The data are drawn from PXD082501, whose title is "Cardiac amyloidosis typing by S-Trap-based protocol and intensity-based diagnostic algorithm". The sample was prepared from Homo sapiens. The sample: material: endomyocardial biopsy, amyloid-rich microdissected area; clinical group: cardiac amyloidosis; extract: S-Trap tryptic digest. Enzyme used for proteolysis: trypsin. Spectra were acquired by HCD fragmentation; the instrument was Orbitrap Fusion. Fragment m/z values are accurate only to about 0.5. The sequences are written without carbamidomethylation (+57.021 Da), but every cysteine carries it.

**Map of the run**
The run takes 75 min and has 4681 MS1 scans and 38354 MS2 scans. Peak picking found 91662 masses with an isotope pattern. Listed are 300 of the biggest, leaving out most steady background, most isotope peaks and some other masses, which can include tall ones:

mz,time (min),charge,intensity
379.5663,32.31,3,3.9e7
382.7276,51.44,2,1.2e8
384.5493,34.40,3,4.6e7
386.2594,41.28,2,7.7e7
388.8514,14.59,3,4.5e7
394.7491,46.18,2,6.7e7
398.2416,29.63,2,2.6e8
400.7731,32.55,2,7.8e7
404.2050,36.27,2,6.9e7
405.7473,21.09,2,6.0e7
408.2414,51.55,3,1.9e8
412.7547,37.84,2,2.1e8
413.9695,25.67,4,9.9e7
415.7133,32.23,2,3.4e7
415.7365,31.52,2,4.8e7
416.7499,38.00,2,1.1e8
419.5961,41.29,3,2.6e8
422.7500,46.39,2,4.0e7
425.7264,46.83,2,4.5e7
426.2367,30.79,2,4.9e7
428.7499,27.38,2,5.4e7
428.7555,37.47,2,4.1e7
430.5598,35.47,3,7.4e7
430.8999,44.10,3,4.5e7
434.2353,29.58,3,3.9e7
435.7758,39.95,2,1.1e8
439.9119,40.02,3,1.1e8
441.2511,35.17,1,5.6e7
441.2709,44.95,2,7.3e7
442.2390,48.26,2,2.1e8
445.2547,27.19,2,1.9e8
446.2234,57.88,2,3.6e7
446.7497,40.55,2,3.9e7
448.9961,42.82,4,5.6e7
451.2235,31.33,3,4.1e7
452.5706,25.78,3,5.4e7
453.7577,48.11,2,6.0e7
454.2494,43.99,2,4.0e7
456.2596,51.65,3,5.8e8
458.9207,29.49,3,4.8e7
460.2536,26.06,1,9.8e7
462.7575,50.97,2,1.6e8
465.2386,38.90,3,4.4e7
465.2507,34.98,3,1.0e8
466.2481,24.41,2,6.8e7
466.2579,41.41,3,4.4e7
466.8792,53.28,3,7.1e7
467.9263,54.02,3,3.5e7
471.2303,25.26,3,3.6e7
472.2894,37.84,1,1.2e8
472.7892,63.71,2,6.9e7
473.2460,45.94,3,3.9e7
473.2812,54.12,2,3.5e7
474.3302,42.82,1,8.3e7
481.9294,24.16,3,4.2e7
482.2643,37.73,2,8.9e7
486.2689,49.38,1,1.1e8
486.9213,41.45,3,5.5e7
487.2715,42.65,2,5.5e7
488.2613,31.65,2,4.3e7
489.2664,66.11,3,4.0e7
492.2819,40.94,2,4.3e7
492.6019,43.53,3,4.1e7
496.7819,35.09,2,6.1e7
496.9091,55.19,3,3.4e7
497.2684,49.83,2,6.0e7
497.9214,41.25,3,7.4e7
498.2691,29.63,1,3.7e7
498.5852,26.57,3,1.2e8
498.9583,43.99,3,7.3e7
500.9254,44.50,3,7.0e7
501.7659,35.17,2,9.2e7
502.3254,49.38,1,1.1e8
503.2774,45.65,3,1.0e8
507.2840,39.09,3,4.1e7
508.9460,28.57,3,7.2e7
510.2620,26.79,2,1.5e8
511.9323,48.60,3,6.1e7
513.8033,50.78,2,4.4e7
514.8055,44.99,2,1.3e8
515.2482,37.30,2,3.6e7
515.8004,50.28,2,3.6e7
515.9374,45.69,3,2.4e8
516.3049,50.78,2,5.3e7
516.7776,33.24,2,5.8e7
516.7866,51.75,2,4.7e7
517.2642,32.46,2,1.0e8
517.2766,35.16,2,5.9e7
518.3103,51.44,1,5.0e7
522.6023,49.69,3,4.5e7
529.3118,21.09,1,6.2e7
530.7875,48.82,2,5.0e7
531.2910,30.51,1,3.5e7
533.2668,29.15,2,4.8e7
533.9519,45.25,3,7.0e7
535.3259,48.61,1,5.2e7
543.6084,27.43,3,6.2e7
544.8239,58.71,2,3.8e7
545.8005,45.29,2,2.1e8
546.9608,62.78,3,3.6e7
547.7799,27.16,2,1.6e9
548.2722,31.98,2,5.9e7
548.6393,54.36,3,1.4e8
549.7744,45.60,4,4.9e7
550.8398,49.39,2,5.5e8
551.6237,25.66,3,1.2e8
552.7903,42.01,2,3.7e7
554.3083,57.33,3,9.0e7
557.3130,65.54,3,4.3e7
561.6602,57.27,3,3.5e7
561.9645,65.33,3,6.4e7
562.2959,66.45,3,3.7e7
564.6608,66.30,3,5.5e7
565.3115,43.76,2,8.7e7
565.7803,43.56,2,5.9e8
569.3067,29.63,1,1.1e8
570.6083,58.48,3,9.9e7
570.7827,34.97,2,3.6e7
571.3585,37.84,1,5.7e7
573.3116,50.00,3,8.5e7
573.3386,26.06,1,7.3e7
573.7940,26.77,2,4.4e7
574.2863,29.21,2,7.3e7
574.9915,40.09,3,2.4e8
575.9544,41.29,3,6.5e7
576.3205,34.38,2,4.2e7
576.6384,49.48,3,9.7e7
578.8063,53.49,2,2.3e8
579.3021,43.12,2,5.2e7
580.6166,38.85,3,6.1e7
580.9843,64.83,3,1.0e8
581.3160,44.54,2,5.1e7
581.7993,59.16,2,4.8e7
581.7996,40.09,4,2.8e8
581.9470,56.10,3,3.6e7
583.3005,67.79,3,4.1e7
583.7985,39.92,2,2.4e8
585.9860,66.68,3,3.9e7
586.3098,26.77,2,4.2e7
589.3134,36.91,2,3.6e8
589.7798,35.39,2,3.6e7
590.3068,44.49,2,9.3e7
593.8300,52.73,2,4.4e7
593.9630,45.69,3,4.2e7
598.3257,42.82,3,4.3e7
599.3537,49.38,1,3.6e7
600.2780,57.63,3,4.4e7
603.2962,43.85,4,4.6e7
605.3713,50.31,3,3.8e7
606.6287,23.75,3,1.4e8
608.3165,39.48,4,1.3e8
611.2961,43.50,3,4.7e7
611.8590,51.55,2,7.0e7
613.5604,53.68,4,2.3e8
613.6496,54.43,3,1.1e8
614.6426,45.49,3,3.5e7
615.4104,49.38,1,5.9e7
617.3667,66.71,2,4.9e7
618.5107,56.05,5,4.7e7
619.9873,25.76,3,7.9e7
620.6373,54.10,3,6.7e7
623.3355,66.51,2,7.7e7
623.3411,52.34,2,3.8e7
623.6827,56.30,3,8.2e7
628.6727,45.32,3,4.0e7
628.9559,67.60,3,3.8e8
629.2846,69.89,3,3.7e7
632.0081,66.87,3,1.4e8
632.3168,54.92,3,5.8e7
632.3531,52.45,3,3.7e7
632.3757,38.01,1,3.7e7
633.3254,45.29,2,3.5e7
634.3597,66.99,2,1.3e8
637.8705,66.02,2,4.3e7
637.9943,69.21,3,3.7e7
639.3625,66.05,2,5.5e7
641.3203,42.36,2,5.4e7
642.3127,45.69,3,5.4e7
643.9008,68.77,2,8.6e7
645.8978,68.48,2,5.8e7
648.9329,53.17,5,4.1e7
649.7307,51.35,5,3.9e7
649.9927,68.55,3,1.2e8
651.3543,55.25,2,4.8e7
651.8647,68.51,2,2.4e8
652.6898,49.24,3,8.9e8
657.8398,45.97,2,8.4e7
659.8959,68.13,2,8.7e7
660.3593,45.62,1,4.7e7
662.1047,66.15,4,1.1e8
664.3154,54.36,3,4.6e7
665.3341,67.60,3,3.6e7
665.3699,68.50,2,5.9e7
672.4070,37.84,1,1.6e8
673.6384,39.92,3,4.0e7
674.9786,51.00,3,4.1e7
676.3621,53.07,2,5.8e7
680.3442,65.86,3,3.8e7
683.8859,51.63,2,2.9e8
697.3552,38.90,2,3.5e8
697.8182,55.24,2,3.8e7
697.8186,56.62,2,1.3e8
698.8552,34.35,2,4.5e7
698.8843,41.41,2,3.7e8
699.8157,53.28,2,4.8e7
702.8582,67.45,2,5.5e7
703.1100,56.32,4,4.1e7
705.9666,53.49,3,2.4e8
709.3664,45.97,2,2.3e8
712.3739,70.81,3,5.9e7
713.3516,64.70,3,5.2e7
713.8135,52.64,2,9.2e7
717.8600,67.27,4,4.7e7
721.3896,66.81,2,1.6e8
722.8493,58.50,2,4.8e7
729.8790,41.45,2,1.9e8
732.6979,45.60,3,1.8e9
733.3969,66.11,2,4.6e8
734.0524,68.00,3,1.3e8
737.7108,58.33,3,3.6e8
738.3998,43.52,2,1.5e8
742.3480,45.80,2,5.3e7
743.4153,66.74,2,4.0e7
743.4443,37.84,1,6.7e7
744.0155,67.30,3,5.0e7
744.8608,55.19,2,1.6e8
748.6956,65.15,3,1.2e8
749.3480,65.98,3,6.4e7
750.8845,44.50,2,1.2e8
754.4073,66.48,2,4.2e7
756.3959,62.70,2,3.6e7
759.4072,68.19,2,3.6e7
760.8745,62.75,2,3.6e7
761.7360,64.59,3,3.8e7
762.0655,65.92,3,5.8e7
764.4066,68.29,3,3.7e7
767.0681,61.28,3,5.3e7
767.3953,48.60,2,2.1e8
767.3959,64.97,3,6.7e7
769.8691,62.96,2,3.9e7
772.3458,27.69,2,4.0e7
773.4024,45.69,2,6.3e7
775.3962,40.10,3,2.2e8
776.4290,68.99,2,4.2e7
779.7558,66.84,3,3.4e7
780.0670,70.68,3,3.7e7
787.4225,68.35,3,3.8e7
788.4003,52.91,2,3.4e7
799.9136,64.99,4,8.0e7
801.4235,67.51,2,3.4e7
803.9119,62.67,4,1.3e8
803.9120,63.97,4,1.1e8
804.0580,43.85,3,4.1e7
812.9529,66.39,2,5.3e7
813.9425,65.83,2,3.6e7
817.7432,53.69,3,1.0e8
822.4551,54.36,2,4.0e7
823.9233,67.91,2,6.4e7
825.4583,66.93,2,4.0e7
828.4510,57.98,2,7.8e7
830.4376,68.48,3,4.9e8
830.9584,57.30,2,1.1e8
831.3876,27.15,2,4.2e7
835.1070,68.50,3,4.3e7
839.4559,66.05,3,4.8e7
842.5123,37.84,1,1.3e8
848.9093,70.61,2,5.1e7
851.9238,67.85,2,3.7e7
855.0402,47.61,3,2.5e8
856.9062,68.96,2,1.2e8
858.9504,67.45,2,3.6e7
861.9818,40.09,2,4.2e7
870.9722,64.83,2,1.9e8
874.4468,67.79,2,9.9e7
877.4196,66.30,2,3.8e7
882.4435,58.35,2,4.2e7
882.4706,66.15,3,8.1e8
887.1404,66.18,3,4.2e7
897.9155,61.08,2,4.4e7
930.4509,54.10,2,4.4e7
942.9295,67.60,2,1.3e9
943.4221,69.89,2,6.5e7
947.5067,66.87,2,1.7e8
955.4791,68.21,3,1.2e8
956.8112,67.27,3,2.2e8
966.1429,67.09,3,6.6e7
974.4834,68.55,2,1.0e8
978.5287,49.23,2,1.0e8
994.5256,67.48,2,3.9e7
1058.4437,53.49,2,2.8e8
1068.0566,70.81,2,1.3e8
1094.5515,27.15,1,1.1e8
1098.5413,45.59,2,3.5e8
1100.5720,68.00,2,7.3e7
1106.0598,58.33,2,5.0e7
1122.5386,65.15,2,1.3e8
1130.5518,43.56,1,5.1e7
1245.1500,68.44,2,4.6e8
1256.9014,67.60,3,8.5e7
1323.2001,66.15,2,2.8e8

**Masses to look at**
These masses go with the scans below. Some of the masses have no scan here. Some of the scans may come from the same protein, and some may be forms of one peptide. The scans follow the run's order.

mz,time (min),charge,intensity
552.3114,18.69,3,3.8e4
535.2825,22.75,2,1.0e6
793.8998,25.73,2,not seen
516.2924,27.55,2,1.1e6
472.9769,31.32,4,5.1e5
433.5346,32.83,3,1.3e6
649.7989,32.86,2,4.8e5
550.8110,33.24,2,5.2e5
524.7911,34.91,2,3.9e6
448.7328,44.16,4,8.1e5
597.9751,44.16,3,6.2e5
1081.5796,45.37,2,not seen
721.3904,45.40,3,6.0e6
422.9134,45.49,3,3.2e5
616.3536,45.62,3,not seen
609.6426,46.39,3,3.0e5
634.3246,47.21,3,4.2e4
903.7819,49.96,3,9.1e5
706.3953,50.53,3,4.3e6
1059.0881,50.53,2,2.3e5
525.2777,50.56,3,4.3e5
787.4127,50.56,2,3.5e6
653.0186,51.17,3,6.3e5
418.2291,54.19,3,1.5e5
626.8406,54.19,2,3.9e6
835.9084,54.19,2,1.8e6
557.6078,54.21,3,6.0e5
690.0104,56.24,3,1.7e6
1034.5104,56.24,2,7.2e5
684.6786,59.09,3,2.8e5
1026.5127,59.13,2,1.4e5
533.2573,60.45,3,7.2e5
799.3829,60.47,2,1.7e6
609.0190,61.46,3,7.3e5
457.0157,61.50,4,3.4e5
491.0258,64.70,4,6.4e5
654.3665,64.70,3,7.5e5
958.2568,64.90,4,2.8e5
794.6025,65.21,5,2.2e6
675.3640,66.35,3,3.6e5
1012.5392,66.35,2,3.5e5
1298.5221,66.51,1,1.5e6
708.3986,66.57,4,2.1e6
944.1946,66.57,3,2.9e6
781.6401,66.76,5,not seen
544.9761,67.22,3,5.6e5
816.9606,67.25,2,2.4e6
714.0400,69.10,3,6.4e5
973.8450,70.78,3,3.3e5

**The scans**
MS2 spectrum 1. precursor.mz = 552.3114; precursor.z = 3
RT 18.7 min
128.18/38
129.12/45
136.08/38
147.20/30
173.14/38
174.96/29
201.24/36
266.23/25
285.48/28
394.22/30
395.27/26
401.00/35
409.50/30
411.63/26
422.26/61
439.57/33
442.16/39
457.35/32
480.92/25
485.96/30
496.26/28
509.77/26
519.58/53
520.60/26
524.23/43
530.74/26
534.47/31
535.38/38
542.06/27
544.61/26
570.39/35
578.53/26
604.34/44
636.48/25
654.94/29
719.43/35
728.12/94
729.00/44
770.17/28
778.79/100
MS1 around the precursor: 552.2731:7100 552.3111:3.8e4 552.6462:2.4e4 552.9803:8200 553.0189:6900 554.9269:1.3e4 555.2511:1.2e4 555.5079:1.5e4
Shortlist:
1. VTAINK[+14.0157]AGPGKPSDASK | very weak
2. VTAINKAGPGK[+14.0157]PSDASK | very weak
Fragment matches (best match):
* 147.20 = y1
* 604.34 = y6
* 728.12 = y15^2
* 485.96 = y15^3
* 778.79 = y16^2
* 519.58 = y16^3
* 201.24 = b2
* 129.12 = y1-H2O
* 173.14 = a2

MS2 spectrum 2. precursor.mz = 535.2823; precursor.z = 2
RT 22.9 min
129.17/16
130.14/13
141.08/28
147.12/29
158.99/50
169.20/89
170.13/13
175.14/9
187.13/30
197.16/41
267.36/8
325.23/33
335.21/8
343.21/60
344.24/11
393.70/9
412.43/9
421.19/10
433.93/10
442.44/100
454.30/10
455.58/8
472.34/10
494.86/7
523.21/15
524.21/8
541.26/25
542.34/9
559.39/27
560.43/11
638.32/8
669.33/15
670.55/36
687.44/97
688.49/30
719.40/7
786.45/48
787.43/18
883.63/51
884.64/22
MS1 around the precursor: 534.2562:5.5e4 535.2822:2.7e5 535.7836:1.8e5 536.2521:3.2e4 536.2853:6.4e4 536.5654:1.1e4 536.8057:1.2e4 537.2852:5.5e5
Shortlist:
1. GEPVQSEPVK | very strong
Fragment matches:
* 147.12 = y1
* 343.21 = y3
* 472.34 = y4
* 559.39 = y5
* 687.44 = y6
* 786.45 = y7
* 393.70 = y7^2
* 883.63 = y8
* 442.44 = y8^2
* 187.13 = b2
* 129.17 = y1-H2O
* 325.23 = y3-H2O
* 454.30 = y4-H2O
* 541.26 = y5-H2O
* 669.33 = y6-H2O
* 335.21 = y6-H2O^2
* 169.20 = b2-H2O
* 158.99 = a2
* 560.43 = y5 iso1
* 688.49 = y6 iso1
* 787.43 = y7 iso1
* 884.64 = y8 iso1

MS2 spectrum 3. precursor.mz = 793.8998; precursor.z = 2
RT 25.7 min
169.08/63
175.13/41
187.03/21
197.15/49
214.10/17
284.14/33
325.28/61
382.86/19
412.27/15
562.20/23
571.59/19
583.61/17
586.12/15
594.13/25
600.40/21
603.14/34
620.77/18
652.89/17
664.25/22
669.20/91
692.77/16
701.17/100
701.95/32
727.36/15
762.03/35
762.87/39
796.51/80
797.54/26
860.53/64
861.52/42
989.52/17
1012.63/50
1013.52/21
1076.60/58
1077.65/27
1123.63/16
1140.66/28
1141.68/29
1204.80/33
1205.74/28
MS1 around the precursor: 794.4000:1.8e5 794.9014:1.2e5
Compared with scan 2, the neutral mass is about 517.24 Da heavier. Recurring here: scan 2's b2. Shifted by that mass: that scan's y1 to 664.25 (y5 here), y3 to 860.53 (y7 here), y4 to 989.52 (y8 here), y5 to 1076.60 (y9 here), y6 to 1204.80 (y10 here).
Shortlist:
1. GEPVQSEPVKM[+15.9949]VDR | very strong
Fragment matches:
* 175.13 = y1
* 664.25 = y5
* 860.53 = y7
* 989.52 = y8
* 1076.60 = y9
* 1204.80 = y10
* 603.14 = y10^2
* 701.17 = y12^2
* 187.03 = b2
* 284.14 = b3
* 727.36 = b7
* 169.08 = b2-H2O
* 861.52 = y7 iso1
* 1077.65 = y9 iso1
* 1205.74 = y10 iso1

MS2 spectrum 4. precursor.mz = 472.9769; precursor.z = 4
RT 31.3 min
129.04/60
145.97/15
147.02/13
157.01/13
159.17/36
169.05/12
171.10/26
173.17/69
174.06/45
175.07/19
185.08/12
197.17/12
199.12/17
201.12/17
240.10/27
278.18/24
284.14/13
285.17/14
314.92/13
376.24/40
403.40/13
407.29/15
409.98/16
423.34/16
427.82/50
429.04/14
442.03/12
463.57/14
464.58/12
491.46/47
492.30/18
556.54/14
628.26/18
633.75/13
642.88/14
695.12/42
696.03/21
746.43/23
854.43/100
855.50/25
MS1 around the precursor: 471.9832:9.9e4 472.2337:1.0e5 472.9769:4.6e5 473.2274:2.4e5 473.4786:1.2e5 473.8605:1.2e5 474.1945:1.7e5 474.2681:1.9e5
Shortlist:
1. NSVSLSW[+3.9949]EKPEHDGGSR | weak
Fragment matches:
* 376.24 = y4
* 491.46 = y5
* 628.26 = y6
* 314.92 = y6^2
* 854.43 = y8
* 427.82 = y8^2
* 556.54 = y10^2
* 695.12 = y12^2
* 185.08 = b2-NH3
* 284.14 = b3-NH3
* 492.30 = y5 iso1
* 855.50 = y8 iso1

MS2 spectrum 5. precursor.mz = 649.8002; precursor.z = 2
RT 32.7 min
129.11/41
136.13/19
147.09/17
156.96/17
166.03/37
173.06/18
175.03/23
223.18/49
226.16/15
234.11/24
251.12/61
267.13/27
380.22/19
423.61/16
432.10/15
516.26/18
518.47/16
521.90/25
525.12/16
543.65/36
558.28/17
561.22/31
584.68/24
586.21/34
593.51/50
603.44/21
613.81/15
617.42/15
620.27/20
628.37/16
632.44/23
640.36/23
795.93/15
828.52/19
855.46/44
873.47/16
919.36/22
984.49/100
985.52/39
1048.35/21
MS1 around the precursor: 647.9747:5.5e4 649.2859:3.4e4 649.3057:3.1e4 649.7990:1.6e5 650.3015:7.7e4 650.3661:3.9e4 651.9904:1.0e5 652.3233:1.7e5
Shortlist:
1. LHEGM[+15.9949]EYTFR | very strong
Fragment matches:
* 175.03 = y1
* 586.21 = y4
* 919.36 = y7
* 1048.35 = y8
* 593.51 = y9^2
* 251.12 = b2
* 380.22 = b3
* 234.11 = b2-NH3
* 223.18 = a2
* 136.13 = immonium Y

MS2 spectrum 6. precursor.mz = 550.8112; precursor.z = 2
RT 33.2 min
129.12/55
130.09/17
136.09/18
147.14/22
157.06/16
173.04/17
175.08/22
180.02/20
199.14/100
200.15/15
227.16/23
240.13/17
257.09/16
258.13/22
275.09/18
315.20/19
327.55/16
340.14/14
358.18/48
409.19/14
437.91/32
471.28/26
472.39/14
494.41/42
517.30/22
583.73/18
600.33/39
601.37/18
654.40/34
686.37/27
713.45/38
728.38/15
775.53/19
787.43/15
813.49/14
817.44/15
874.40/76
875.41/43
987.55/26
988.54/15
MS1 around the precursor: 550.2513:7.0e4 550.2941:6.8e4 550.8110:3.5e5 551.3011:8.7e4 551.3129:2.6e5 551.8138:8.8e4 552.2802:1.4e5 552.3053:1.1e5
Shortlist:
1. IIGYHLEQK | very strong
Fragment matches:
* 147.14 = y1
* 275.09 = y2
* 517.30 = y4
* 654.40 = y5
* 817.44 = y6
* 409.19 = y6^2
* 874.40 = y7
* 437.91 = y7^2
* 987.55 = y8
* 494.41 = y8^2
* 227.16 = b2
* 129.12 = y1-H2O
* 257.09 = y2-H2O
* 258.13 = y2-NH3
* 199.14 = a2
* 136.09 = immonium Y
* 875.41 = y7 iso1
* 988.54 = y8 iso1

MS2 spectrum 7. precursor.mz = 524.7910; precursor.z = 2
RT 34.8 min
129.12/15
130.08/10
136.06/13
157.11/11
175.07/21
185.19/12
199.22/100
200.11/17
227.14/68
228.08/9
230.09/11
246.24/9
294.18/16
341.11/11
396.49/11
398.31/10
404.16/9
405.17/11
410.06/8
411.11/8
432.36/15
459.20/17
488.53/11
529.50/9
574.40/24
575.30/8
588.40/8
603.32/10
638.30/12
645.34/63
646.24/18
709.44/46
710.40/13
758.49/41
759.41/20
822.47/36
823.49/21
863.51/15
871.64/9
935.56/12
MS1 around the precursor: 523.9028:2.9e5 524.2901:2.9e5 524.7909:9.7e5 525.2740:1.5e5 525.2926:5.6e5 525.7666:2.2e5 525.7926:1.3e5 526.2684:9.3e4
Shortlist:
1. ILIADTQM[+15.9949]K | very strong
Fragment matches:
* 294.18 = y2
* 638.30 = y5
* 709.44 = y6
* 822.47 = y7
* 935.56 = y8
* 227.14 = b2
* 129.12 = y1-H2O
* 404.16 = y3-H2O
* 405.17 = y3-NH3
* 199.22 = a2
* 710.40 = y6 iso1
* 823.49 = y7 iso1

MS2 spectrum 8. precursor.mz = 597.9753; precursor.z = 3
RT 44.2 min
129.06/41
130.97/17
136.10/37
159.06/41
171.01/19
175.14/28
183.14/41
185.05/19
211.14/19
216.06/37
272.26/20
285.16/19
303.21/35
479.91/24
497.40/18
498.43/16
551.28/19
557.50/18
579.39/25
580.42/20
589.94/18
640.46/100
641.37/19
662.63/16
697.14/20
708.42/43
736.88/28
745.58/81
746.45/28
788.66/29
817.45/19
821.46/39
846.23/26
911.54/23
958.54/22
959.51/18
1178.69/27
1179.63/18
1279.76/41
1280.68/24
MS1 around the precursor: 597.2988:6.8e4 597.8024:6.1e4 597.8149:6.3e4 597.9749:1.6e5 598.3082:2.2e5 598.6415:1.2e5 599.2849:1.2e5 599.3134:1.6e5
Shortlist:
1. TGGSPITGYHLEFKER | very strong
Fragment matches:
* 175.14 = y1
* 579.39 = y4
* 708.42 = y5
* 821.46 = y6
* 958.54 = y7
* 479.91 = y7^2
* 1178.69 = y9
* 589.94 = y9^2
* 1279.76 = y10
* 640.46 = y10^2
* 697.14 = y11^2
* 745.58 = y12^2
* 817.45 = y14^2
* 846.23 = y15^2
* 159.06 = b2
* 216.06 = b3
* 303.21 = b4
* 285.16 = b4-H2O
* 497.40 = y12^3 or b14^3
* 136.10 = immonium Y
* 1179.63 = y9 iso1
* 1280.68 = y10 iso1

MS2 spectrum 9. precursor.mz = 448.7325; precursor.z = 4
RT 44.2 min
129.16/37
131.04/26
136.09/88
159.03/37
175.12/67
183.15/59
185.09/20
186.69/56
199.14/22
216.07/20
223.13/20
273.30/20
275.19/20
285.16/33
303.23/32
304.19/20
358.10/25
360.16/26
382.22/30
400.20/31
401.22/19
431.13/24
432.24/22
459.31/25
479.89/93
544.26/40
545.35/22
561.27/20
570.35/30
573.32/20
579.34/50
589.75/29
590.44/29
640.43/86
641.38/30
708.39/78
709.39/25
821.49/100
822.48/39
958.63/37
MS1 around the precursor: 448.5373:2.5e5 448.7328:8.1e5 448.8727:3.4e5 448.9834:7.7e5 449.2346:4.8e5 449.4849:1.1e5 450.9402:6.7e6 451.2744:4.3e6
The same neutral mass as scan 8, in a different charge state and at about the same time. Shared peaks include scan 8's y1, y4, y5, y6, y7, y7^2, y9^2 and y10^2.
Shortlist:
1. TGGSPITGYHLEFKER | very strong
Fragment matches:
* 175.12 = y1
* 304.19 = y2
* 432.24 = y3
* 579.34 = y4
* 708.39 = y5
* 821.49 = y6
* 958.63 = y7
* 479.89 = y7^2
* 561.27 = y8^2
* 589.75 = y9^2
* 640.43 = y10^2
* 159.03 = b2
* 216.07 = b3
* 303.23 = b4
* 400.20 = b5
* 285.16 = b4-H2O
* 382.22 = b5-H2O
* 131.04 = a2
* 275.19 = a4
* 136.09 = immonium Y
* 709.39 = y5 iso1
* 822.48 = y6 iso1

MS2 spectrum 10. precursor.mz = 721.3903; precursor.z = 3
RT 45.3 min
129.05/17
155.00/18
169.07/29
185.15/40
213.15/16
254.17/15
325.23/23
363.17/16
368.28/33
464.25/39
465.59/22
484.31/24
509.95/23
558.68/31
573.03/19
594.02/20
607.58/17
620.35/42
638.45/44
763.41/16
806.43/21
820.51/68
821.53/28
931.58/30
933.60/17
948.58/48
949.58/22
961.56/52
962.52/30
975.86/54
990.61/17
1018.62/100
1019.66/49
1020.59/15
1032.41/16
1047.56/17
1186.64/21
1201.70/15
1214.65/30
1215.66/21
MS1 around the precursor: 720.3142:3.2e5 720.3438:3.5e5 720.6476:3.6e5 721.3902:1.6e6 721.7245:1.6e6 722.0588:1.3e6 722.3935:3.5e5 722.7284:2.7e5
Shortlist:
1. VLDRPGPPEGPVQVTGVTSEK | very strong
Fragment matches:
* 363.17 = y3
* 464.25 = y4
* 620.35 = y6
* 820.51 = y8
* 948.58 = y9
* 1047.56 = y10
* 573.03 = y11^2
* 1201.70 = y12
* 975.86 = y19^2
* 1032.41 = y20^2
* 213.15 = b2
* 484.31 = b4
* 638.45 = b6
* 368.28 = b7^2
* 961.56 = b9
* 1018.62 = b10
* 509.95 = b10^2
* 558.68 = b11^2
* 1214.65 = b12
* 129.05 = y1-H2O
* 185.15 = a2
* 933.60 = a9
* 821.53 = y8 iso1
* 949.58 = y9 iso1
* 962.52 = b9 iso1
* 1019.66 = b10 iso1
* 1215.66 = b12 iso1

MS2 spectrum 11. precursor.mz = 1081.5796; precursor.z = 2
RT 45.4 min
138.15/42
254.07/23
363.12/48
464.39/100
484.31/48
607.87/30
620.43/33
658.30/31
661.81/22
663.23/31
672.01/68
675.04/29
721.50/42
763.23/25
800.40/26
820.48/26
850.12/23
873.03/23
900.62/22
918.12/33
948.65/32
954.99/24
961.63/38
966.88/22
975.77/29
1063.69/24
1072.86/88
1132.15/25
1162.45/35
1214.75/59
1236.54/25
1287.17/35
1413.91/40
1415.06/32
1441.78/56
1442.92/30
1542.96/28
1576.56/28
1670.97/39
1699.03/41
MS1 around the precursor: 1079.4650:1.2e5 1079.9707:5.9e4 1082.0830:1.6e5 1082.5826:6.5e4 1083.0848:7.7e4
Same neutral mass as scan 10, in a different charge state and at about the same time. Recurring here: that scan's b9, b12, y3, y4, y6, y8, y9 and y19^2.
Shortlist:
1. VLDRPGPPEGPVQVTGVTSEK | very strong
Fragment matches:
* 363.12 = y3
* 464.39 = y4
* 620.43 = y6
* 721.50 = y7
* 820.48 = y8
* 948.65 = y9
* 918.12 = y18^2
* 975.77 = y19^2
* 484.31 = b4
* 961.63 = b9
* 1214.75 = b12
* 607.87 = b12^2
* 672.01 = b13^2
* 1441.78 = b14
* 1542.96 = b15
* 800.40 = b16^2
* 1699.03 = b17
* 850.12 = b17^2
* 900.62 = b18^2
* 966.88 = y19-H2O^2
* 763.23 = y15^2 or b15-H2O^2
* 1072.86 = prec-H2O^2
* 1442.92 = b14 iso1

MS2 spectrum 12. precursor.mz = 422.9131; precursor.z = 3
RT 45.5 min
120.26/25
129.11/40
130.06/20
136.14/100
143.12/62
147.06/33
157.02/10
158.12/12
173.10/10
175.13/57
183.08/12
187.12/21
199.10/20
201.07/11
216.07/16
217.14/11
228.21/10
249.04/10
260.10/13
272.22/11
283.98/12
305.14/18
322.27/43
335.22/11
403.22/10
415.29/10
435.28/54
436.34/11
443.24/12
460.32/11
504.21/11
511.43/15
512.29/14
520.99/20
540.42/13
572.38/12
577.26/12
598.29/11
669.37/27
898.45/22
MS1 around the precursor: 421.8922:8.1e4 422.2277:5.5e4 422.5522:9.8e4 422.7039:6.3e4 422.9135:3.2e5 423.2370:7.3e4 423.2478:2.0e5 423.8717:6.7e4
Shortlist:
1. LLK[+14.0157]GNEYIFR | weak
2. IIK[+14.0157]GNEYIFR | weak
Fragment matches (best match):
* 175.13 = y1
* 322.27 = y2
* 435.28 = y3
* 598.29 = y4
* 898.45 = y7
* 520.99 = y8^2
* 577.26 = y9^2
* 540.42 = b5
* 669.37 = b6
* 335.22 = b6^2
* 158.12 = y1-NH3
* 305.14 = y2-NH3
* 199.10 = a2
* 136.14 = immonium Y
* 436.34 = y3 iso1

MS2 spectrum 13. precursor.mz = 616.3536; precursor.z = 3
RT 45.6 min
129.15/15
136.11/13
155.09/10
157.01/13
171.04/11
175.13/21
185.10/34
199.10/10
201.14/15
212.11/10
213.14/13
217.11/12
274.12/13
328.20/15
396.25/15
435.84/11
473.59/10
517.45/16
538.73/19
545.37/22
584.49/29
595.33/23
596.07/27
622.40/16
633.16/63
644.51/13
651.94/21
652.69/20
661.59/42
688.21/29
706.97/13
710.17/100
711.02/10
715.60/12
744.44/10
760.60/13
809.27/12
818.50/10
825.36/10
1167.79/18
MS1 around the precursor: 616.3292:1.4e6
Shortlist:
1. VLDTPGPPQNLAVK[+14.0157]EVR | moderate
2. VLDTPGPPQNLAVKE[+14.0157]VR | very weak
Fragment matches (best match):
* 175.13 = y1
* 274.12 = y2
* 545.37 = y4
* 644.51 = y5
* 715.60 = y6
* 1167.79 = y10
* 584.49 = y10^2
* 633.16 = y11^2
* 661.59 = y12^2
* 710.17 = y13^2
* 760.60 = y14^2
* 213.14 = b2
* 328.20 = b3
* 651.94 = b13^2
* 185.10 = a2

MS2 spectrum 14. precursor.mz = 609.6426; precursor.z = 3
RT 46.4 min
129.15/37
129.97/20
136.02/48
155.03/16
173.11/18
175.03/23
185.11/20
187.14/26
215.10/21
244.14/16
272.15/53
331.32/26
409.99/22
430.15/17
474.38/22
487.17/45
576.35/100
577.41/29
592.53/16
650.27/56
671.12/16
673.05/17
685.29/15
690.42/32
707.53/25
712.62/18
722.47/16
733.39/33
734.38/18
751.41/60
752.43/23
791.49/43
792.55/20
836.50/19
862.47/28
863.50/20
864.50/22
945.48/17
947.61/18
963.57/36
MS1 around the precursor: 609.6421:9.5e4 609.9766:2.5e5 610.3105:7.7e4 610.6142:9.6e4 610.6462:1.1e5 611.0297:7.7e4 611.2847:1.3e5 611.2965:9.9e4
Shortlist:
1. RDSGAYTLTATNPGGFAK | very strong
Fragment matches:
* 576.35 = y6
* 690.42 = y7
* 791.49 = y8
* 862.47 = y9
* 963.57 = y10
* 671.12 = y13^2
* 272.15 = b2
* 487.17 = b5
* 650.27 = b6
* 751.41 = b7
* 864.50 = b8
* 945.48 = y10-H2O
* 733.39 = b7-H2O
* 474.38 = b9-H2O^2
* 129.15 = a1 or y1-H2O
* 244.14 = a2 or b5^2
* 136.02 = immonium Y
* 577.41 = y6 iso1
* 752.43 = b7 iso1
* 792.55 = y8 iso1
* 863.50 = y9 iso1

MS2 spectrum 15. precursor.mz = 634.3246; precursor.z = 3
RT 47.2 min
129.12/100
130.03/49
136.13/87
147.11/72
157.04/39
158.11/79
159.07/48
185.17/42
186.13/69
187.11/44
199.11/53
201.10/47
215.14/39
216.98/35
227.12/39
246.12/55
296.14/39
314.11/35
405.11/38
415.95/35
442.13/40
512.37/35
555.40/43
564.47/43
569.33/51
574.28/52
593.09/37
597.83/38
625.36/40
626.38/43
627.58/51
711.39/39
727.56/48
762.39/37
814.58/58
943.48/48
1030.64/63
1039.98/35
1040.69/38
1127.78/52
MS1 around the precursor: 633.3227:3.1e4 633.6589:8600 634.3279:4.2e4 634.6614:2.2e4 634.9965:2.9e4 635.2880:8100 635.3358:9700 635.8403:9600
Shortlist:
1. NAADSVSEPSESTGPIIVK | very strong
Fragment matches:
* 147.11 = y1
* 246.12 = y2
* 569.33 = y5
* 626.38 = y6
* 727.56 = y7
* 814.58 = y8
* 943.48 = y9
* 1030.64 = y10
* 1127.78 = y11
* 564.47 = y11^2
* 186.13 = b2
* 158.11 = a2
* 129.12 = y1-H2O or b3^2

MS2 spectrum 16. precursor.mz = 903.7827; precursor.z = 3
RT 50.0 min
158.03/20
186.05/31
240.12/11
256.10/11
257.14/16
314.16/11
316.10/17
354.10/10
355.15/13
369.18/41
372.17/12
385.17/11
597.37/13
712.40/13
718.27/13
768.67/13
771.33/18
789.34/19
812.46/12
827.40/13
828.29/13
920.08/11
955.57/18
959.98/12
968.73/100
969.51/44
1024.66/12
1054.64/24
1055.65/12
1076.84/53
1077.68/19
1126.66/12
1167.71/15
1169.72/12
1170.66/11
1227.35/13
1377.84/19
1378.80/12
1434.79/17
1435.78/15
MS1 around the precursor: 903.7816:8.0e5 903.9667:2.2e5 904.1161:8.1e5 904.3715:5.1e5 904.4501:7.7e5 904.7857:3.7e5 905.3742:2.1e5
Compared with scan 15, this peptide measures about 808.37 Da heavier. The peaks in common include scan 15's b2. Shifted by that mass, divided by the ion's charge: scan 15's y1 to 955.57 (y8 here), y2 to 1054.64 (y9 here), y5 to 1377.84 (y12 here), y6 to 1434.79 (y13 here), y11^2 to 968.73 (y18^2 here).
Shortlist:
1. NAADSVSEPSESTGPIIVKDDVEPPR | very strong
Fragment matches:
* 369.18 = y3
* 597.37 = y5
* 712.40 = y6
* 827.40 = y7
* 955.57 = y8
* 1054.64 = y9
* 1167.71 = y10
* 1377.84 = y12
* 1434.79 = y13
* 768.67 = y14^2
* 920.08 = y17^2
* 968.73 = y18^2
* 1076.84 = y20^2
* 1169.72 = y22^2
* 1227.35 = y23^2
* 186.05 = b2
* 257.14 = b3
* 372.17 = b4
* 240.12 = b3-NH3
* 354.10 = b4-H2O
* 355.15 = b4-NH3
* 158.03 = a2 or y1-NH3
* 718.27 = y13^2 or y20^3
* 959.98 = y18-NH3^2 or y18-H2O^2
* 1055.65 = y9 iso1
* 1378.80 = y12 iso1
* 1435.78 = y13 iso1

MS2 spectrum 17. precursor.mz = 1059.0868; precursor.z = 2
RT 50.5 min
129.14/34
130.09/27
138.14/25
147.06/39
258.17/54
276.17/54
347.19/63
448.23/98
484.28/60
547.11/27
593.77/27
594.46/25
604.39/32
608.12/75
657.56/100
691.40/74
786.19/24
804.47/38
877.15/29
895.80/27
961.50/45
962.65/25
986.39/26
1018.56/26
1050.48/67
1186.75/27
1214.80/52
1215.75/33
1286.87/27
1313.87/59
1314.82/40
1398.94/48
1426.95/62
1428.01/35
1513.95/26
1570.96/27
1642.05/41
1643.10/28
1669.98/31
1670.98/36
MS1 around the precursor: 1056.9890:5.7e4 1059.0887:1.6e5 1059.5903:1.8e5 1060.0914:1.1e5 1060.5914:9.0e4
Shortlist:
1. VLDRPGPPEGPVVISGVTAEK | very strong
Fragment matches:
* 147.06 = y1
* 276.17 = y2
* 347.19 = y3
* 448.23 = y4
* 604.39 = y6
* 691.40 = y7
* 804.47 = y8
* 895.80 = y18^2
* 484.28 = b4
* 961.50 = b9
* 1018.56 = b10
* 1214.80 = b12
* 608.12 = b12^2
* 1313.87 = b13
* 657.56 = b13^2
* 1426.95 = b14
* 1513.95 = b15
* 1570.96 = b16
* 786.19 = b16^2
* 1669.98 = b17
* 986.39 = b20^2
* 129.14 = y1-H2O
* 258.17 = y2-H2O
* 877.15 = b18-H2O^2
* 1186.75 = a12
* 1050.48 = prec-H2O^2
* 962.65 = b9 iso1
* 1215.75 = b12 iso1
* 1314.82 = b13 iso1
* 1428.01 = b14 iso1
* 1670.98 = b17 iso1

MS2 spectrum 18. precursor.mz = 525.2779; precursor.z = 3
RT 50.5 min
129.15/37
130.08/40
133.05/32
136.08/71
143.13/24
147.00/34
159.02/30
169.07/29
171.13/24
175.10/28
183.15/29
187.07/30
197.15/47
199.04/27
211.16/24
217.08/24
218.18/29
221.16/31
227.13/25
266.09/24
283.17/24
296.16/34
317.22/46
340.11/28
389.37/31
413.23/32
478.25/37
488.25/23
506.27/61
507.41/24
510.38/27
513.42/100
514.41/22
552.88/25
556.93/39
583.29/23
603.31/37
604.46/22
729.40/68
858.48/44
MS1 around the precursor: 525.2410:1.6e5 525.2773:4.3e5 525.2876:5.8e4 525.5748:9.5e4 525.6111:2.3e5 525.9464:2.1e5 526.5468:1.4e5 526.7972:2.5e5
Shortlist:
1. YGVGEPLESEPVVAK | very strong
Fragment matches:
* 147.00 = y1
* 218.18 = y2
* 317.22 = y3
* 513.42 = y5
* 729.40 = y7
* 858.48 = y8
* 221.16 = b2
* 506.27 = b5
* 603.31 = b6
* 129.15 = y1-H2O
* 488.25 = b5-H2O
* 136.08 = immonium Y
* 507.41 = b5 iso1
* 514.41 = y5 iso1

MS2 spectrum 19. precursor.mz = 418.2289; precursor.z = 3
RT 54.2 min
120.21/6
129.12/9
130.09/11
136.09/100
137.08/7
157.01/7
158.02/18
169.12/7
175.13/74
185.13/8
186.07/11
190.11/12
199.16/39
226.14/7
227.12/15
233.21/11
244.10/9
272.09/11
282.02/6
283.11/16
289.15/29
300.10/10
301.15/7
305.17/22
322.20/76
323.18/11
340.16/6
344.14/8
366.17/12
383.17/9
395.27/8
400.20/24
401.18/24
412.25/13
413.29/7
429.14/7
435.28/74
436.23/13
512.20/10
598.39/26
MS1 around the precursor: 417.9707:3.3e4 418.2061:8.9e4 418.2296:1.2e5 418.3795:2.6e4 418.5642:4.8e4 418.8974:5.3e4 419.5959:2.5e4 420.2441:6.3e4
Shortlist:
1. LIQGNEYIFR | very strong
Fragment matches:
* 175.13 = y1
* 322.20 = y2
* 435.28 = y3
* 598.39 = y4
* 227.12 = b2
* 412.25 = b4
* 305.17 = y2-NH3
* 395.27 = b4-NH3
* 199.16 = a2
* 120.21 = immonium F
* 136.09 = immonium Y
* 436.23 = y3 iso1

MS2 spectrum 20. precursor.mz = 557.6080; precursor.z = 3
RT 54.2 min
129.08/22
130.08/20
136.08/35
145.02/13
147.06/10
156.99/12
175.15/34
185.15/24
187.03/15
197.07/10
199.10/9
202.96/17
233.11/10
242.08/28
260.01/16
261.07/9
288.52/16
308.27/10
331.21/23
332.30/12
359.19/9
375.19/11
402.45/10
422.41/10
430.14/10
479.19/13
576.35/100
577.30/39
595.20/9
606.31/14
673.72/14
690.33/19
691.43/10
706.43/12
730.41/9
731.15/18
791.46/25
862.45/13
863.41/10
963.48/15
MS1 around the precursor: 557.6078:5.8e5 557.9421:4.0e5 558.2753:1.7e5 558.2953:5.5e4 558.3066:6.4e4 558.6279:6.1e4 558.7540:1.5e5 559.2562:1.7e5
Relative to scan 14, this peptide measures about 156.10 Da lighter. Shared peaks include scan 14's y6, y7, y8, y9 and y10. Shifted by that mass: that scan's b5 to 331.21 (b4 here), b7 to 595.20 (b6 here).
Shortlist:
1. DSGAYTLTATNPGGFAK | very strong
Fragment matches:
* 147.06 = y1
* 422.41 = y4
* 479.19 = y5
* 576.35 = y6
* 690.33 = y7
* 791.46 = y8
* 862.45 = y9
* 963.48 = y10
* 706.43 = y14^2
* 202.96 = b2
* 260.01 = b3
* 331.21 = b4
* 595.20 = b6
* 129.08 = y1-H2O
* 242.08 = b3-H2O
* 175.15 = a2
* 136.08 = immonium Y
* 577.30 = y6 iso1
* 691.43 = y7 iso1

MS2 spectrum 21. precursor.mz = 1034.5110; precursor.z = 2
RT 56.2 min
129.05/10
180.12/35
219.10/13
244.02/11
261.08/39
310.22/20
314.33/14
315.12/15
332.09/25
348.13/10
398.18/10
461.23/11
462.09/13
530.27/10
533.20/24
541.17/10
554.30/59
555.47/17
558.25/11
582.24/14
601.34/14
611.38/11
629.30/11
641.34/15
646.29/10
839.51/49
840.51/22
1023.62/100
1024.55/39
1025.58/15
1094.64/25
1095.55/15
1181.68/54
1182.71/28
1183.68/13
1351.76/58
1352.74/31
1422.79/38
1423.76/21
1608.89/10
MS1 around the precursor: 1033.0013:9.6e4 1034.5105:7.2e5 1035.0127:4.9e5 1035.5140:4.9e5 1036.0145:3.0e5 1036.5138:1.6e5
Shortlist:
1. IM[+15.9949]AENAAGISAPSPTSPFYK | very strong
Fragment matches:
* 310.22 = y2
* 554.30 = y4
* 641.34 = y5
* 839.51 = y7
* 1023.62 = y9
* 1094.64 = y10
* 1181.68 = y11
* 1351.76 = y13
* 1422.79 = y14
* 261.08 = b2
* 332.09 = b3
* 461.23 = b4
* 646.29 = b6
* 314.33 = b3-H2O
* 558.25 = b5-NH3
* 629.30 = b6-NH3
* 555.47 = y4 iso1
* 840.51 = y7 iso1
* 1024.55 = y9 iso1
* 1095.55 = y10 iso1
* 1182.71 = y11 iso1
* 1352.74 = y13 iso1
* 1423.76 = y14 iso1

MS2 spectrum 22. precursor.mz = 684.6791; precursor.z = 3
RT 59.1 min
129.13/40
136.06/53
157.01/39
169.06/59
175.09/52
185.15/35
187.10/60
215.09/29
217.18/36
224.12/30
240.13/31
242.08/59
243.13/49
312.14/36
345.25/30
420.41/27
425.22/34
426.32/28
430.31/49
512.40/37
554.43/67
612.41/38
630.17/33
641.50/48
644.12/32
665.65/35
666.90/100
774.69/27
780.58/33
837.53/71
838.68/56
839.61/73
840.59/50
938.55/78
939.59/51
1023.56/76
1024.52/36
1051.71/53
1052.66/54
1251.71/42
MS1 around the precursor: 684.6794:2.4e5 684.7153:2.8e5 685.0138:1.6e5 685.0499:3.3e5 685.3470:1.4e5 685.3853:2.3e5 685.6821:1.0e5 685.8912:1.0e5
Relative to scan 21, the neutral mass is about 15.99 Da lighter. Recurring here: that scan's y4, y5, y7 and y9.
Shortlist:
1. IMAENAAGISAPSPTSPFYK | strong
Fragment matches:
* 554.43 = y4
* 641.50 = y5
* 839.61 = y7
* 420.41 = y7^2
* 1023.56 = y9
* 512.40 = y9^2
* 129.13 = y1-H2O
* 612.41 = b6-H2O
* 217.18 = a2
* 136.06 = immonium Y
* 840.59 = y7 iso1
* 1024.52 = y9 iso1

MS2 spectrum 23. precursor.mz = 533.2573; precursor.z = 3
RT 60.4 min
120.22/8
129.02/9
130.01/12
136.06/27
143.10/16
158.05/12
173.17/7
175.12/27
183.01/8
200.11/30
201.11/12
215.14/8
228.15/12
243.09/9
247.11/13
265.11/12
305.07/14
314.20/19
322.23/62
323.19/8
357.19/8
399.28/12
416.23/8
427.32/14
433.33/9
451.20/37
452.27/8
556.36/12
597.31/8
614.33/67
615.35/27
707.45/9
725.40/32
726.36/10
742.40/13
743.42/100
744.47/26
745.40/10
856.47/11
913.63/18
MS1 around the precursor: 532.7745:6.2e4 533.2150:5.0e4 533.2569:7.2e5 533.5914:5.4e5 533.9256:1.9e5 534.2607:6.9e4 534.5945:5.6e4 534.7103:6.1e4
Shortlist:
1. AQNLEEGIEYEFR | very strong
Fragment matches:
* 175.12 = y1
* 322.23 = y2
* 451.20 = y3
* 614.33 = y4
* 743.42 = y5
* 856.47 = y6
* 913.63 = y7
* 200.11 = b2
* 314.20 = b3
* 427.32 = b4
* 556.36 = b5
* 742.40 = b7
* 433.33 = y3-H2O
* 597.31 = y4-NH3
* 725.40 = y5-H2O
* 183.01 = b2-NH3
* 399.28 = a4
* 120.22 = immonium F
* 136.06 = immonium Y
* 452.27 = y3 iso1
* 615.35 = y4 iso1
* 744.47 = y5 iso1

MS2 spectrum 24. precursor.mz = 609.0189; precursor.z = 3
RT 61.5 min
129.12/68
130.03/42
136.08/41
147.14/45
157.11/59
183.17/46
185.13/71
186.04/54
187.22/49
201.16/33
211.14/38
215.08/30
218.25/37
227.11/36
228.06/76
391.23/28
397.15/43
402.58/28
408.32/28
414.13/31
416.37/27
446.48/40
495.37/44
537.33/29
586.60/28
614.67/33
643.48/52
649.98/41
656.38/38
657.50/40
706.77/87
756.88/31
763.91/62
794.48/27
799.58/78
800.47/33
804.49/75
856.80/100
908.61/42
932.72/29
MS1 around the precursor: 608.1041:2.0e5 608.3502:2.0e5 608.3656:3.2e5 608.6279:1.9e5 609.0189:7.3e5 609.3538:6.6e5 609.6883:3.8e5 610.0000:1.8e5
Shortlist:
1. INADIAGRPLPVISW[+3.9949]AK | strong
Fragment matches:
* 147.14 = y1
* 218.25 = y2
* 408.32 = y3
* 495.37 = y4
* 804.49 = y7
* 614.67 = y11^2
* 649.98 = y12^2
* 706.77 = y13^2
* 763.91 = y14^2
* 799.58 = y15^2
* 856.80 = y16^2
* 908.61 = b9
* 129.12 = y1-H2O
* 794.48 = b8-NH3
* 391.23 = y3-NH3 or y10^3

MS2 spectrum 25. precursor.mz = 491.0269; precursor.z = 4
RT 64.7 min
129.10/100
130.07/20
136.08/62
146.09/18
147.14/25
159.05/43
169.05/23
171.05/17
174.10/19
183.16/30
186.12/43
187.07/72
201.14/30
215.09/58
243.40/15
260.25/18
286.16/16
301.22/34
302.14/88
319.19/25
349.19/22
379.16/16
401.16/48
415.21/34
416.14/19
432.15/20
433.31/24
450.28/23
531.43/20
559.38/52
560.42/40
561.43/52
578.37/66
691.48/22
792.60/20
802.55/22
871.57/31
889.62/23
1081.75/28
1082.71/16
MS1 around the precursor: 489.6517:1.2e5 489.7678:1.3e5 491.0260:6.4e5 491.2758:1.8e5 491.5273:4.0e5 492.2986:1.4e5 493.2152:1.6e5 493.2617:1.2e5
Shortlist:
1. VDADIYGKPIPTIQW[+3.9949]IK | strong
Fragment matches:
* 147.14 = y1
* 260.25 = y2
* 450.28 = y3
* 578.37 = y4
* 691.48 = y5
* 792.60 = y6
* 889.62 = y7
* 559.38 = y14^3
* 215.09 = b2
* 286.16 = b3
* 401.16 = b4
* 201.14 = b4^2
* 129.10 = y1-H2O
* 433.31 = y3-NH3
* 187.07 = a2
* 432.15 = b8^2 or y3-H2O
* 136.08 = immonium Y

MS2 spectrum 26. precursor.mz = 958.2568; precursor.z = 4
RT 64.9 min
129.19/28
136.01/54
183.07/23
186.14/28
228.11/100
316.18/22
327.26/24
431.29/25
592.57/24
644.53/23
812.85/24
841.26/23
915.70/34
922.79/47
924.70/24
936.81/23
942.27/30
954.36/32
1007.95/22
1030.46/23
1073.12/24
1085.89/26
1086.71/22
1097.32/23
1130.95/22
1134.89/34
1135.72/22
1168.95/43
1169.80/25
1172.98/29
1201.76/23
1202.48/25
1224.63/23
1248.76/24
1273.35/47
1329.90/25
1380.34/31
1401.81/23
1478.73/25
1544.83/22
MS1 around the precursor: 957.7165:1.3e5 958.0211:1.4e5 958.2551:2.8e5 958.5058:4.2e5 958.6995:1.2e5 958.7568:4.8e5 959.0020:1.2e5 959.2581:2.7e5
Shortlist:
1. INVTDSLDLTTLSIKETHKDDGGQYGITVANVVGQK | strong
Fragment matches:
* 431.29 = y4
* 644.53 = y6
* 915.70 = y9
* 1248.76 = y12
* 1172.98 = y22^2
* 1134.89 = y32^3
* 1168.95 = y33^3
* 1201.76 = y34^3
* 228.11 = b2
* 327.26 = b3
* 1401.81 = b26^2
* 129.19 = y1-H2O
* 136.01 = immonium Y

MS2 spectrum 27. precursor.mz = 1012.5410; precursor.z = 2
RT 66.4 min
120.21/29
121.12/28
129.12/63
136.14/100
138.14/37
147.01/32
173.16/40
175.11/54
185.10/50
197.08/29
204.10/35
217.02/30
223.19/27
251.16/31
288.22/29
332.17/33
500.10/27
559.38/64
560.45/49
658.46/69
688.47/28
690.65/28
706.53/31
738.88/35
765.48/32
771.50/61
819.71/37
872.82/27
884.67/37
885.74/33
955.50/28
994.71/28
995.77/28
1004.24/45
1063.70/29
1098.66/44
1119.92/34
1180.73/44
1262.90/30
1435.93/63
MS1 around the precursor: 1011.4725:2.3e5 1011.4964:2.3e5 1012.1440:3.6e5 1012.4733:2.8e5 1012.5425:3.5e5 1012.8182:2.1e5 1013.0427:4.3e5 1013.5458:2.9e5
Shortlist:
1. ASIESTSSYTLLIVGNVNR | strong
Fragment matches:
* 175.11 = y1
* 559.38 = y5
* 658.46 = y6
* 771.50 = y7
* 884.67 = y8
* 1098.66 = y10
* 1435.93 = y13
* 136.14 = immonium Y

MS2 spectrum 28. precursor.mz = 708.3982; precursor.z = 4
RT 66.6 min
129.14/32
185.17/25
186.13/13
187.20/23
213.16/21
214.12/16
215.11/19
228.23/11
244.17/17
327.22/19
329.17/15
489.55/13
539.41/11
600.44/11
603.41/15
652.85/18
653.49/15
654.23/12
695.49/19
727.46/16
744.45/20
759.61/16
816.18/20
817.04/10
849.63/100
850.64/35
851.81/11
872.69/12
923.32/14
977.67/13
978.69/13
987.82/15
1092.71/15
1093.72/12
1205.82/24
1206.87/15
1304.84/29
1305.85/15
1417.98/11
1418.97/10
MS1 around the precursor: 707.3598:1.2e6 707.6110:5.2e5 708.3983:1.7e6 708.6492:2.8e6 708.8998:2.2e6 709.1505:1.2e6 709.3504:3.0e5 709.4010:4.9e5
Shortlist:
1. LTNSAGEAIETLNVIVLDKPGPPTGPVK | very strong
Fragment matches:
* 695.49 = y7
* 849.63 = y9
* 977.67 = y10
* 489.55 = y10^2
* 1092.71 = y11
* 1205.82 = y12
* 603.41 = y12^2
* 1304.84 = y13
* 1417.98 = y14
* 816.18 = y16^2
* 872.69 = y17^2
* 923.32 = y18^2
* 987.82 = y19^2
* 215.11 = b2
* 329.17 = b3
* 244.17 = b5^2
* 744.45 = b8
* 129.14 = y1-H2O
* 228.23 = y2-H2O
* 727.46 = b8-NH3
* 187.20 = a2
* 850.64 = y9 iso1
* 1093.72 = y11 iso1
* 1206.87 = y12 iso1
* 1305.85 = y13 iso1
* 1418.97 = y14 iso1

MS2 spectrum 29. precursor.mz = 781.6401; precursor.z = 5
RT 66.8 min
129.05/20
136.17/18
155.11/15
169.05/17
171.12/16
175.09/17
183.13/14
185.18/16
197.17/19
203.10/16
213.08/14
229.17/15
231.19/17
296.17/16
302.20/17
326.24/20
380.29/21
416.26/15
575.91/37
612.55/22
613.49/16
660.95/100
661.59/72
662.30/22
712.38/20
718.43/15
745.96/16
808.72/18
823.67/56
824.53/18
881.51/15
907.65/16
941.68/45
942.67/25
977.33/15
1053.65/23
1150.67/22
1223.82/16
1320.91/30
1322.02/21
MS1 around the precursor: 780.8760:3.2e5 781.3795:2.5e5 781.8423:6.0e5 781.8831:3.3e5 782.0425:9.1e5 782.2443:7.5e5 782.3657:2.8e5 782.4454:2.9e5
Shortlist:
1. VMAINLAGVGKPSLPSEPVVALDPIDPPGKPEVINITR | strong
Fragment matches:
* 175.09 = y1
* 941.68 = y8
* 1223.82 = y11
* 612.55 = y11^2
* 1320.91 = y12
* 660.95 = y12^2
* 718.43 = y13^2
* 823.67 = y15^2
* 231.19 = b2
* 302.20 = b3
* 213.08 = b2-H2O
* 203.10 = a2
* 942.67 = y8 iso1
* 1322.02 = y12 iso1

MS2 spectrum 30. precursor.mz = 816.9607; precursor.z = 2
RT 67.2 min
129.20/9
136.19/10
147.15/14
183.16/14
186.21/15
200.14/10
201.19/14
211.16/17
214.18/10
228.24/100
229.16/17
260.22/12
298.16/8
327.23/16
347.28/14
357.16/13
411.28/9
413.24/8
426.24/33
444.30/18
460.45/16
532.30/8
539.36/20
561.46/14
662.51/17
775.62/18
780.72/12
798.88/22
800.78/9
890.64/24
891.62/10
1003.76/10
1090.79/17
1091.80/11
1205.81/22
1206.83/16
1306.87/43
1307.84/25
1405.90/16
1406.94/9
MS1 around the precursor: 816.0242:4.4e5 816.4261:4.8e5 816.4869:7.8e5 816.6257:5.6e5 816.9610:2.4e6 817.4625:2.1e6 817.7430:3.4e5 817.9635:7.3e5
Shortlist:
1. INVTDSLDLTTLSIK | very strong
Fragment matches:
* 147.15 = y1
* 260.22 = y2
* 347.28 = y3
* 460.45 = y4
* 561.46 = y5
* 662.51 = y6
* 775.62 = y7
* 890.64 = y8
* 1003.76 = y9
* 1090.79 = y10
* 1205.81 = y11
* 1306.87 = y12
* 1405.90 = y13
* 228.24 = b2
* 327.23 = b3
* 129.20 = y1-H2O
* 211.16 = b2-NH3
* 411.28 = b4-NH3
* 200.14 = a2
* 891.62 = y8 iso1
* 1091.80 = y10 iso1
* 1206.83 = y11 iso1
* 1307.84 = y12 iso1
* 1406.94 = y13 iso1

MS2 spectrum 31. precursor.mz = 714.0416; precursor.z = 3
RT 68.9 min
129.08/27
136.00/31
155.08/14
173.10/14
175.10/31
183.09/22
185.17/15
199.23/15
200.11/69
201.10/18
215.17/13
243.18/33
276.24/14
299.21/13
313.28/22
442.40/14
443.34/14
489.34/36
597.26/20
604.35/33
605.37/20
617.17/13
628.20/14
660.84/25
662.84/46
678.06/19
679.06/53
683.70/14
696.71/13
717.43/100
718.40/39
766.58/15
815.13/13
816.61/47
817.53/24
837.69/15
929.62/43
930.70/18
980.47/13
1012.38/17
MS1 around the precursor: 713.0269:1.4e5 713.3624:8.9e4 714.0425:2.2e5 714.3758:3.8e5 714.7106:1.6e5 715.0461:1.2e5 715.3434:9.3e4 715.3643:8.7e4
Shortlist:
1. AQIEVTSSFTM[+15.9949]LVIDNVTR | very strong
Fragment matches:
* 175.10 = y1
* 276.24 = y2
* 489.34 = y4
* 604.35 = y5
* 717.43 = y6
* 816.61 = y7
* 929.62 = y8
* 200.11 = b2
* 313.28 = b3
* 442.40 = b4
* 183.09 = b2-NH3
* 597.26 = b11-H2O^2
* 662.84 = b12^2 or y11^2
* 718.40 = y6 iso1
* 817.53 = y7 iso1
* 930.70 = y8 iso1

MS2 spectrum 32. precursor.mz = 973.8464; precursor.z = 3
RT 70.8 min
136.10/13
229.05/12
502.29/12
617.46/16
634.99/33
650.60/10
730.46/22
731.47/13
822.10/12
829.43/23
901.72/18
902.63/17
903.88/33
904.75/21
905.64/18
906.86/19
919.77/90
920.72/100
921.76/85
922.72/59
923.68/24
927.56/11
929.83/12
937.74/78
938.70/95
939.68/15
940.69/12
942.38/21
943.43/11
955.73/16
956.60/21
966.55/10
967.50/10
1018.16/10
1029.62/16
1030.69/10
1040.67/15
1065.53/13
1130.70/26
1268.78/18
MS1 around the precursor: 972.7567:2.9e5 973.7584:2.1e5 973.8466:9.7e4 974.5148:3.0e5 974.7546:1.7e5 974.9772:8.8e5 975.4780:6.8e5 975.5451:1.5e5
Shortlist:
1. VDGEIRDAAIIDVTSSFTSLVLDNVNR | strong
Fragment matches:
* 502.29 = y4
* 617.46 = y5
* 730.46 = y6
* 829.43 = y7
* 942.38 = y8
* 1029.62 = y9
* 1130.70 = y10
* 927.56 = b9
* 1040.67 = b10
* 1268.78 = b12
* 634.99 = b12^2
* 822.10 = b16^2
* 731.47 = y6 iso1
* 943.43 = y8 iso1
* 1030.69 = y9 iso1

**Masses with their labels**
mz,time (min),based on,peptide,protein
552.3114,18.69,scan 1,VTAINK[+14.0157]AGPGKPSDASK (only a guess),"TTN, if the peptide is right"
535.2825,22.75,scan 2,GEPVQSEPVK,TTN
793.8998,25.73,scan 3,GEPVQSEPVKM[+15.9949]VDR,TTN
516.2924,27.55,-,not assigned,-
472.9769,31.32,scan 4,NSVSLSW[+3.9949]EKPEHDGGSR (only a guess),"TTN, if the peptide is right"
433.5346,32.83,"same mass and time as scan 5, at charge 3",LHEGM[+15.9949]EYTFR,TTN
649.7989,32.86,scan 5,LHEGM[+15.9949]EYTFR,TTN
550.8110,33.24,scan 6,IIGYHLEQK,TTN
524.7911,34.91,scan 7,ILIADTQM[+15.9949]K,TTN
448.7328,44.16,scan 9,TGGSPITGYHLEFKER,TTN
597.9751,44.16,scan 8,TGGSPITGYHLEFKER,TTN
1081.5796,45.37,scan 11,VLDRPGPPEGPVQVTGVTSEK,TTN
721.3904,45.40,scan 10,VLDRPGPPEGPVQVTGVTSEK,TTN
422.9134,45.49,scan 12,LLK[+14.0157]GNEYIFR (I or L uncertain),TTN
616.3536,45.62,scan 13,VLDTPGPPQNLAVK[+14.0157]EVR (site uncertain),TTN
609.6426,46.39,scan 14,RDSGAYTLTATNPGGFAK,TTN
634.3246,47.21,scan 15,NAADSVSEPSESTGPIIVK,TTN
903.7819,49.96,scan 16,NAADSVSEPSESTGPIIVKDDVEPPR,TTN
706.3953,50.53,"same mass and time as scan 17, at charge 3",VLDRPGPPEGPVVISGVTAEK,TTN
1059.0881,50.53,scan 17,VLDRPGPPEGPVVISGVTAEK,TTN
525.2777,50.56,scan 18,YGVGEPLESEPVVAK,TTN
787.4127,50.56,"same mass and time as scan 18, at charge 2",YGVGEPLESEPVVAK,TTN
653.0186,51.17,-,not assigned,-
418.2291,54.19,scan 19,LIQGNEYIFR,TTN
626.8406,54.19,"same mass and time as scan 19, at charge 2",LIQGNEYIFR,TTN
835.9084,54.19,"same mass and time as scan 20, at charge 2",DSGAYTLTATNPGGFAK,TTN
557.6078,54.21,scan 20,DSGAYTLTATNPGGFAK,TTN
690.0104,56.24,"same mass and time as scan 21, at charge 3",IM[+15.9949]AENAAGISAPSPTSPFYK,TTN
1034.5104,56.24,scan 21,IM[+15.9949]AENAAGISAPSPTSPFYK,TTN
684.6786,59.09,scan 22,IMAENAAGISAPSPTSPFYK,TTN
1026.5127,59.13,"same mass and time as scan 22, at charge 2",IMAENAAGISAPSPTSPFYK,TTN
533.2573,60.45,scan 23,AQNLEEGIEYEFR,TTN
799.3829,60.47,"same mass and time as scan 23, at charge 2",AQNLEEGIEYEFR,TTN
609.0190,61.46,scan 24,INADIAGRPLPVISW[+3.9949]AK,TTN
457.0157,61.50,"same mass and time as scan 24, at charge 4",INADIAGRPLPVISW[+3.9949]AK,TTN
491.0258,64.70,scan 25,VDADIYGKPIPTIQW[+3.9949]IK,TTN
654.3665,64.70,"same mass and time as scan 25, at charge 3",VDADIYGKPIPTIQW[+3.9949]IK,TTN
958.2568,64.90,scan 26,INVTDSLDLTTLSIKETHKDDGGQYGITVANVVGQK,TTN
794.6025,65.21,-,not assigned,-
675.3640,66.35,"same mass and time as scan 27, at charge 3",ASIESTSSYTLLIVGNVNR,TTN
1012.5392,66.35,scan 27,ASIESTSSYTLLIVGNVNR,TTN
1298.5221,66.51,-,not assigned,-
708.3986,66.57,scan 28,LTNSAGEAIETLNVIVLDKPGPPTGPVK,TTN
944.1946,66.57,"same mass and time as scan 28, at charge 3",LTNSAGEAIETLNVIVLDKPGPPTGPVK,TTN
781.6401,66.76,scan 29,VMAINLAGVGKPSLPSEPVVALDPIDPPGKPEVINITR,TTN
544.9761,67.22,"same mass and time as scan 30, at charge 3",INVTDSLDLTTLSIK,TTN
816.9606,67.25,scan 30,INVTDSLDLTTLSIK,TTN
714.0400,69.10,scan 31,AQIEVTSSFTM[+15.9949]LVIDNVTR,TTN
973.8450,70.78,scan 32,VDGEIRDAAIIDVTSSFTSLVLDNVNR,TTN

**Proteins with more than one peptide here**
- Scans 2, 3, 5, 6, 7, 8, 9, 10, 11, 12, 13, 14, 15, 16, 17, 18, 19, 20, 21, 22, 23, 24, 25, 26, 27, 28, 29, 30, 31 and 32: 27 peptides of Titin (TTN, Q8WZ42). These scans cover residues 21067-21076, 21129-21144, 21177-21214, 21463-21472, 21482-21495, 22454-22471, 22546-22555, 22656-22675, 22832-22850, 23149-23176, 23490-23506, 23560-23580, 23644-23658, 23906-23932, 24203-24238, 24411-24423, 24642-24662, 25039-25055, 25463-25471, 26079-26097, 26566-26574, 26690-26715 and 26736-26752 of its 34350 residues. Scans 1 and 4 may belong here too.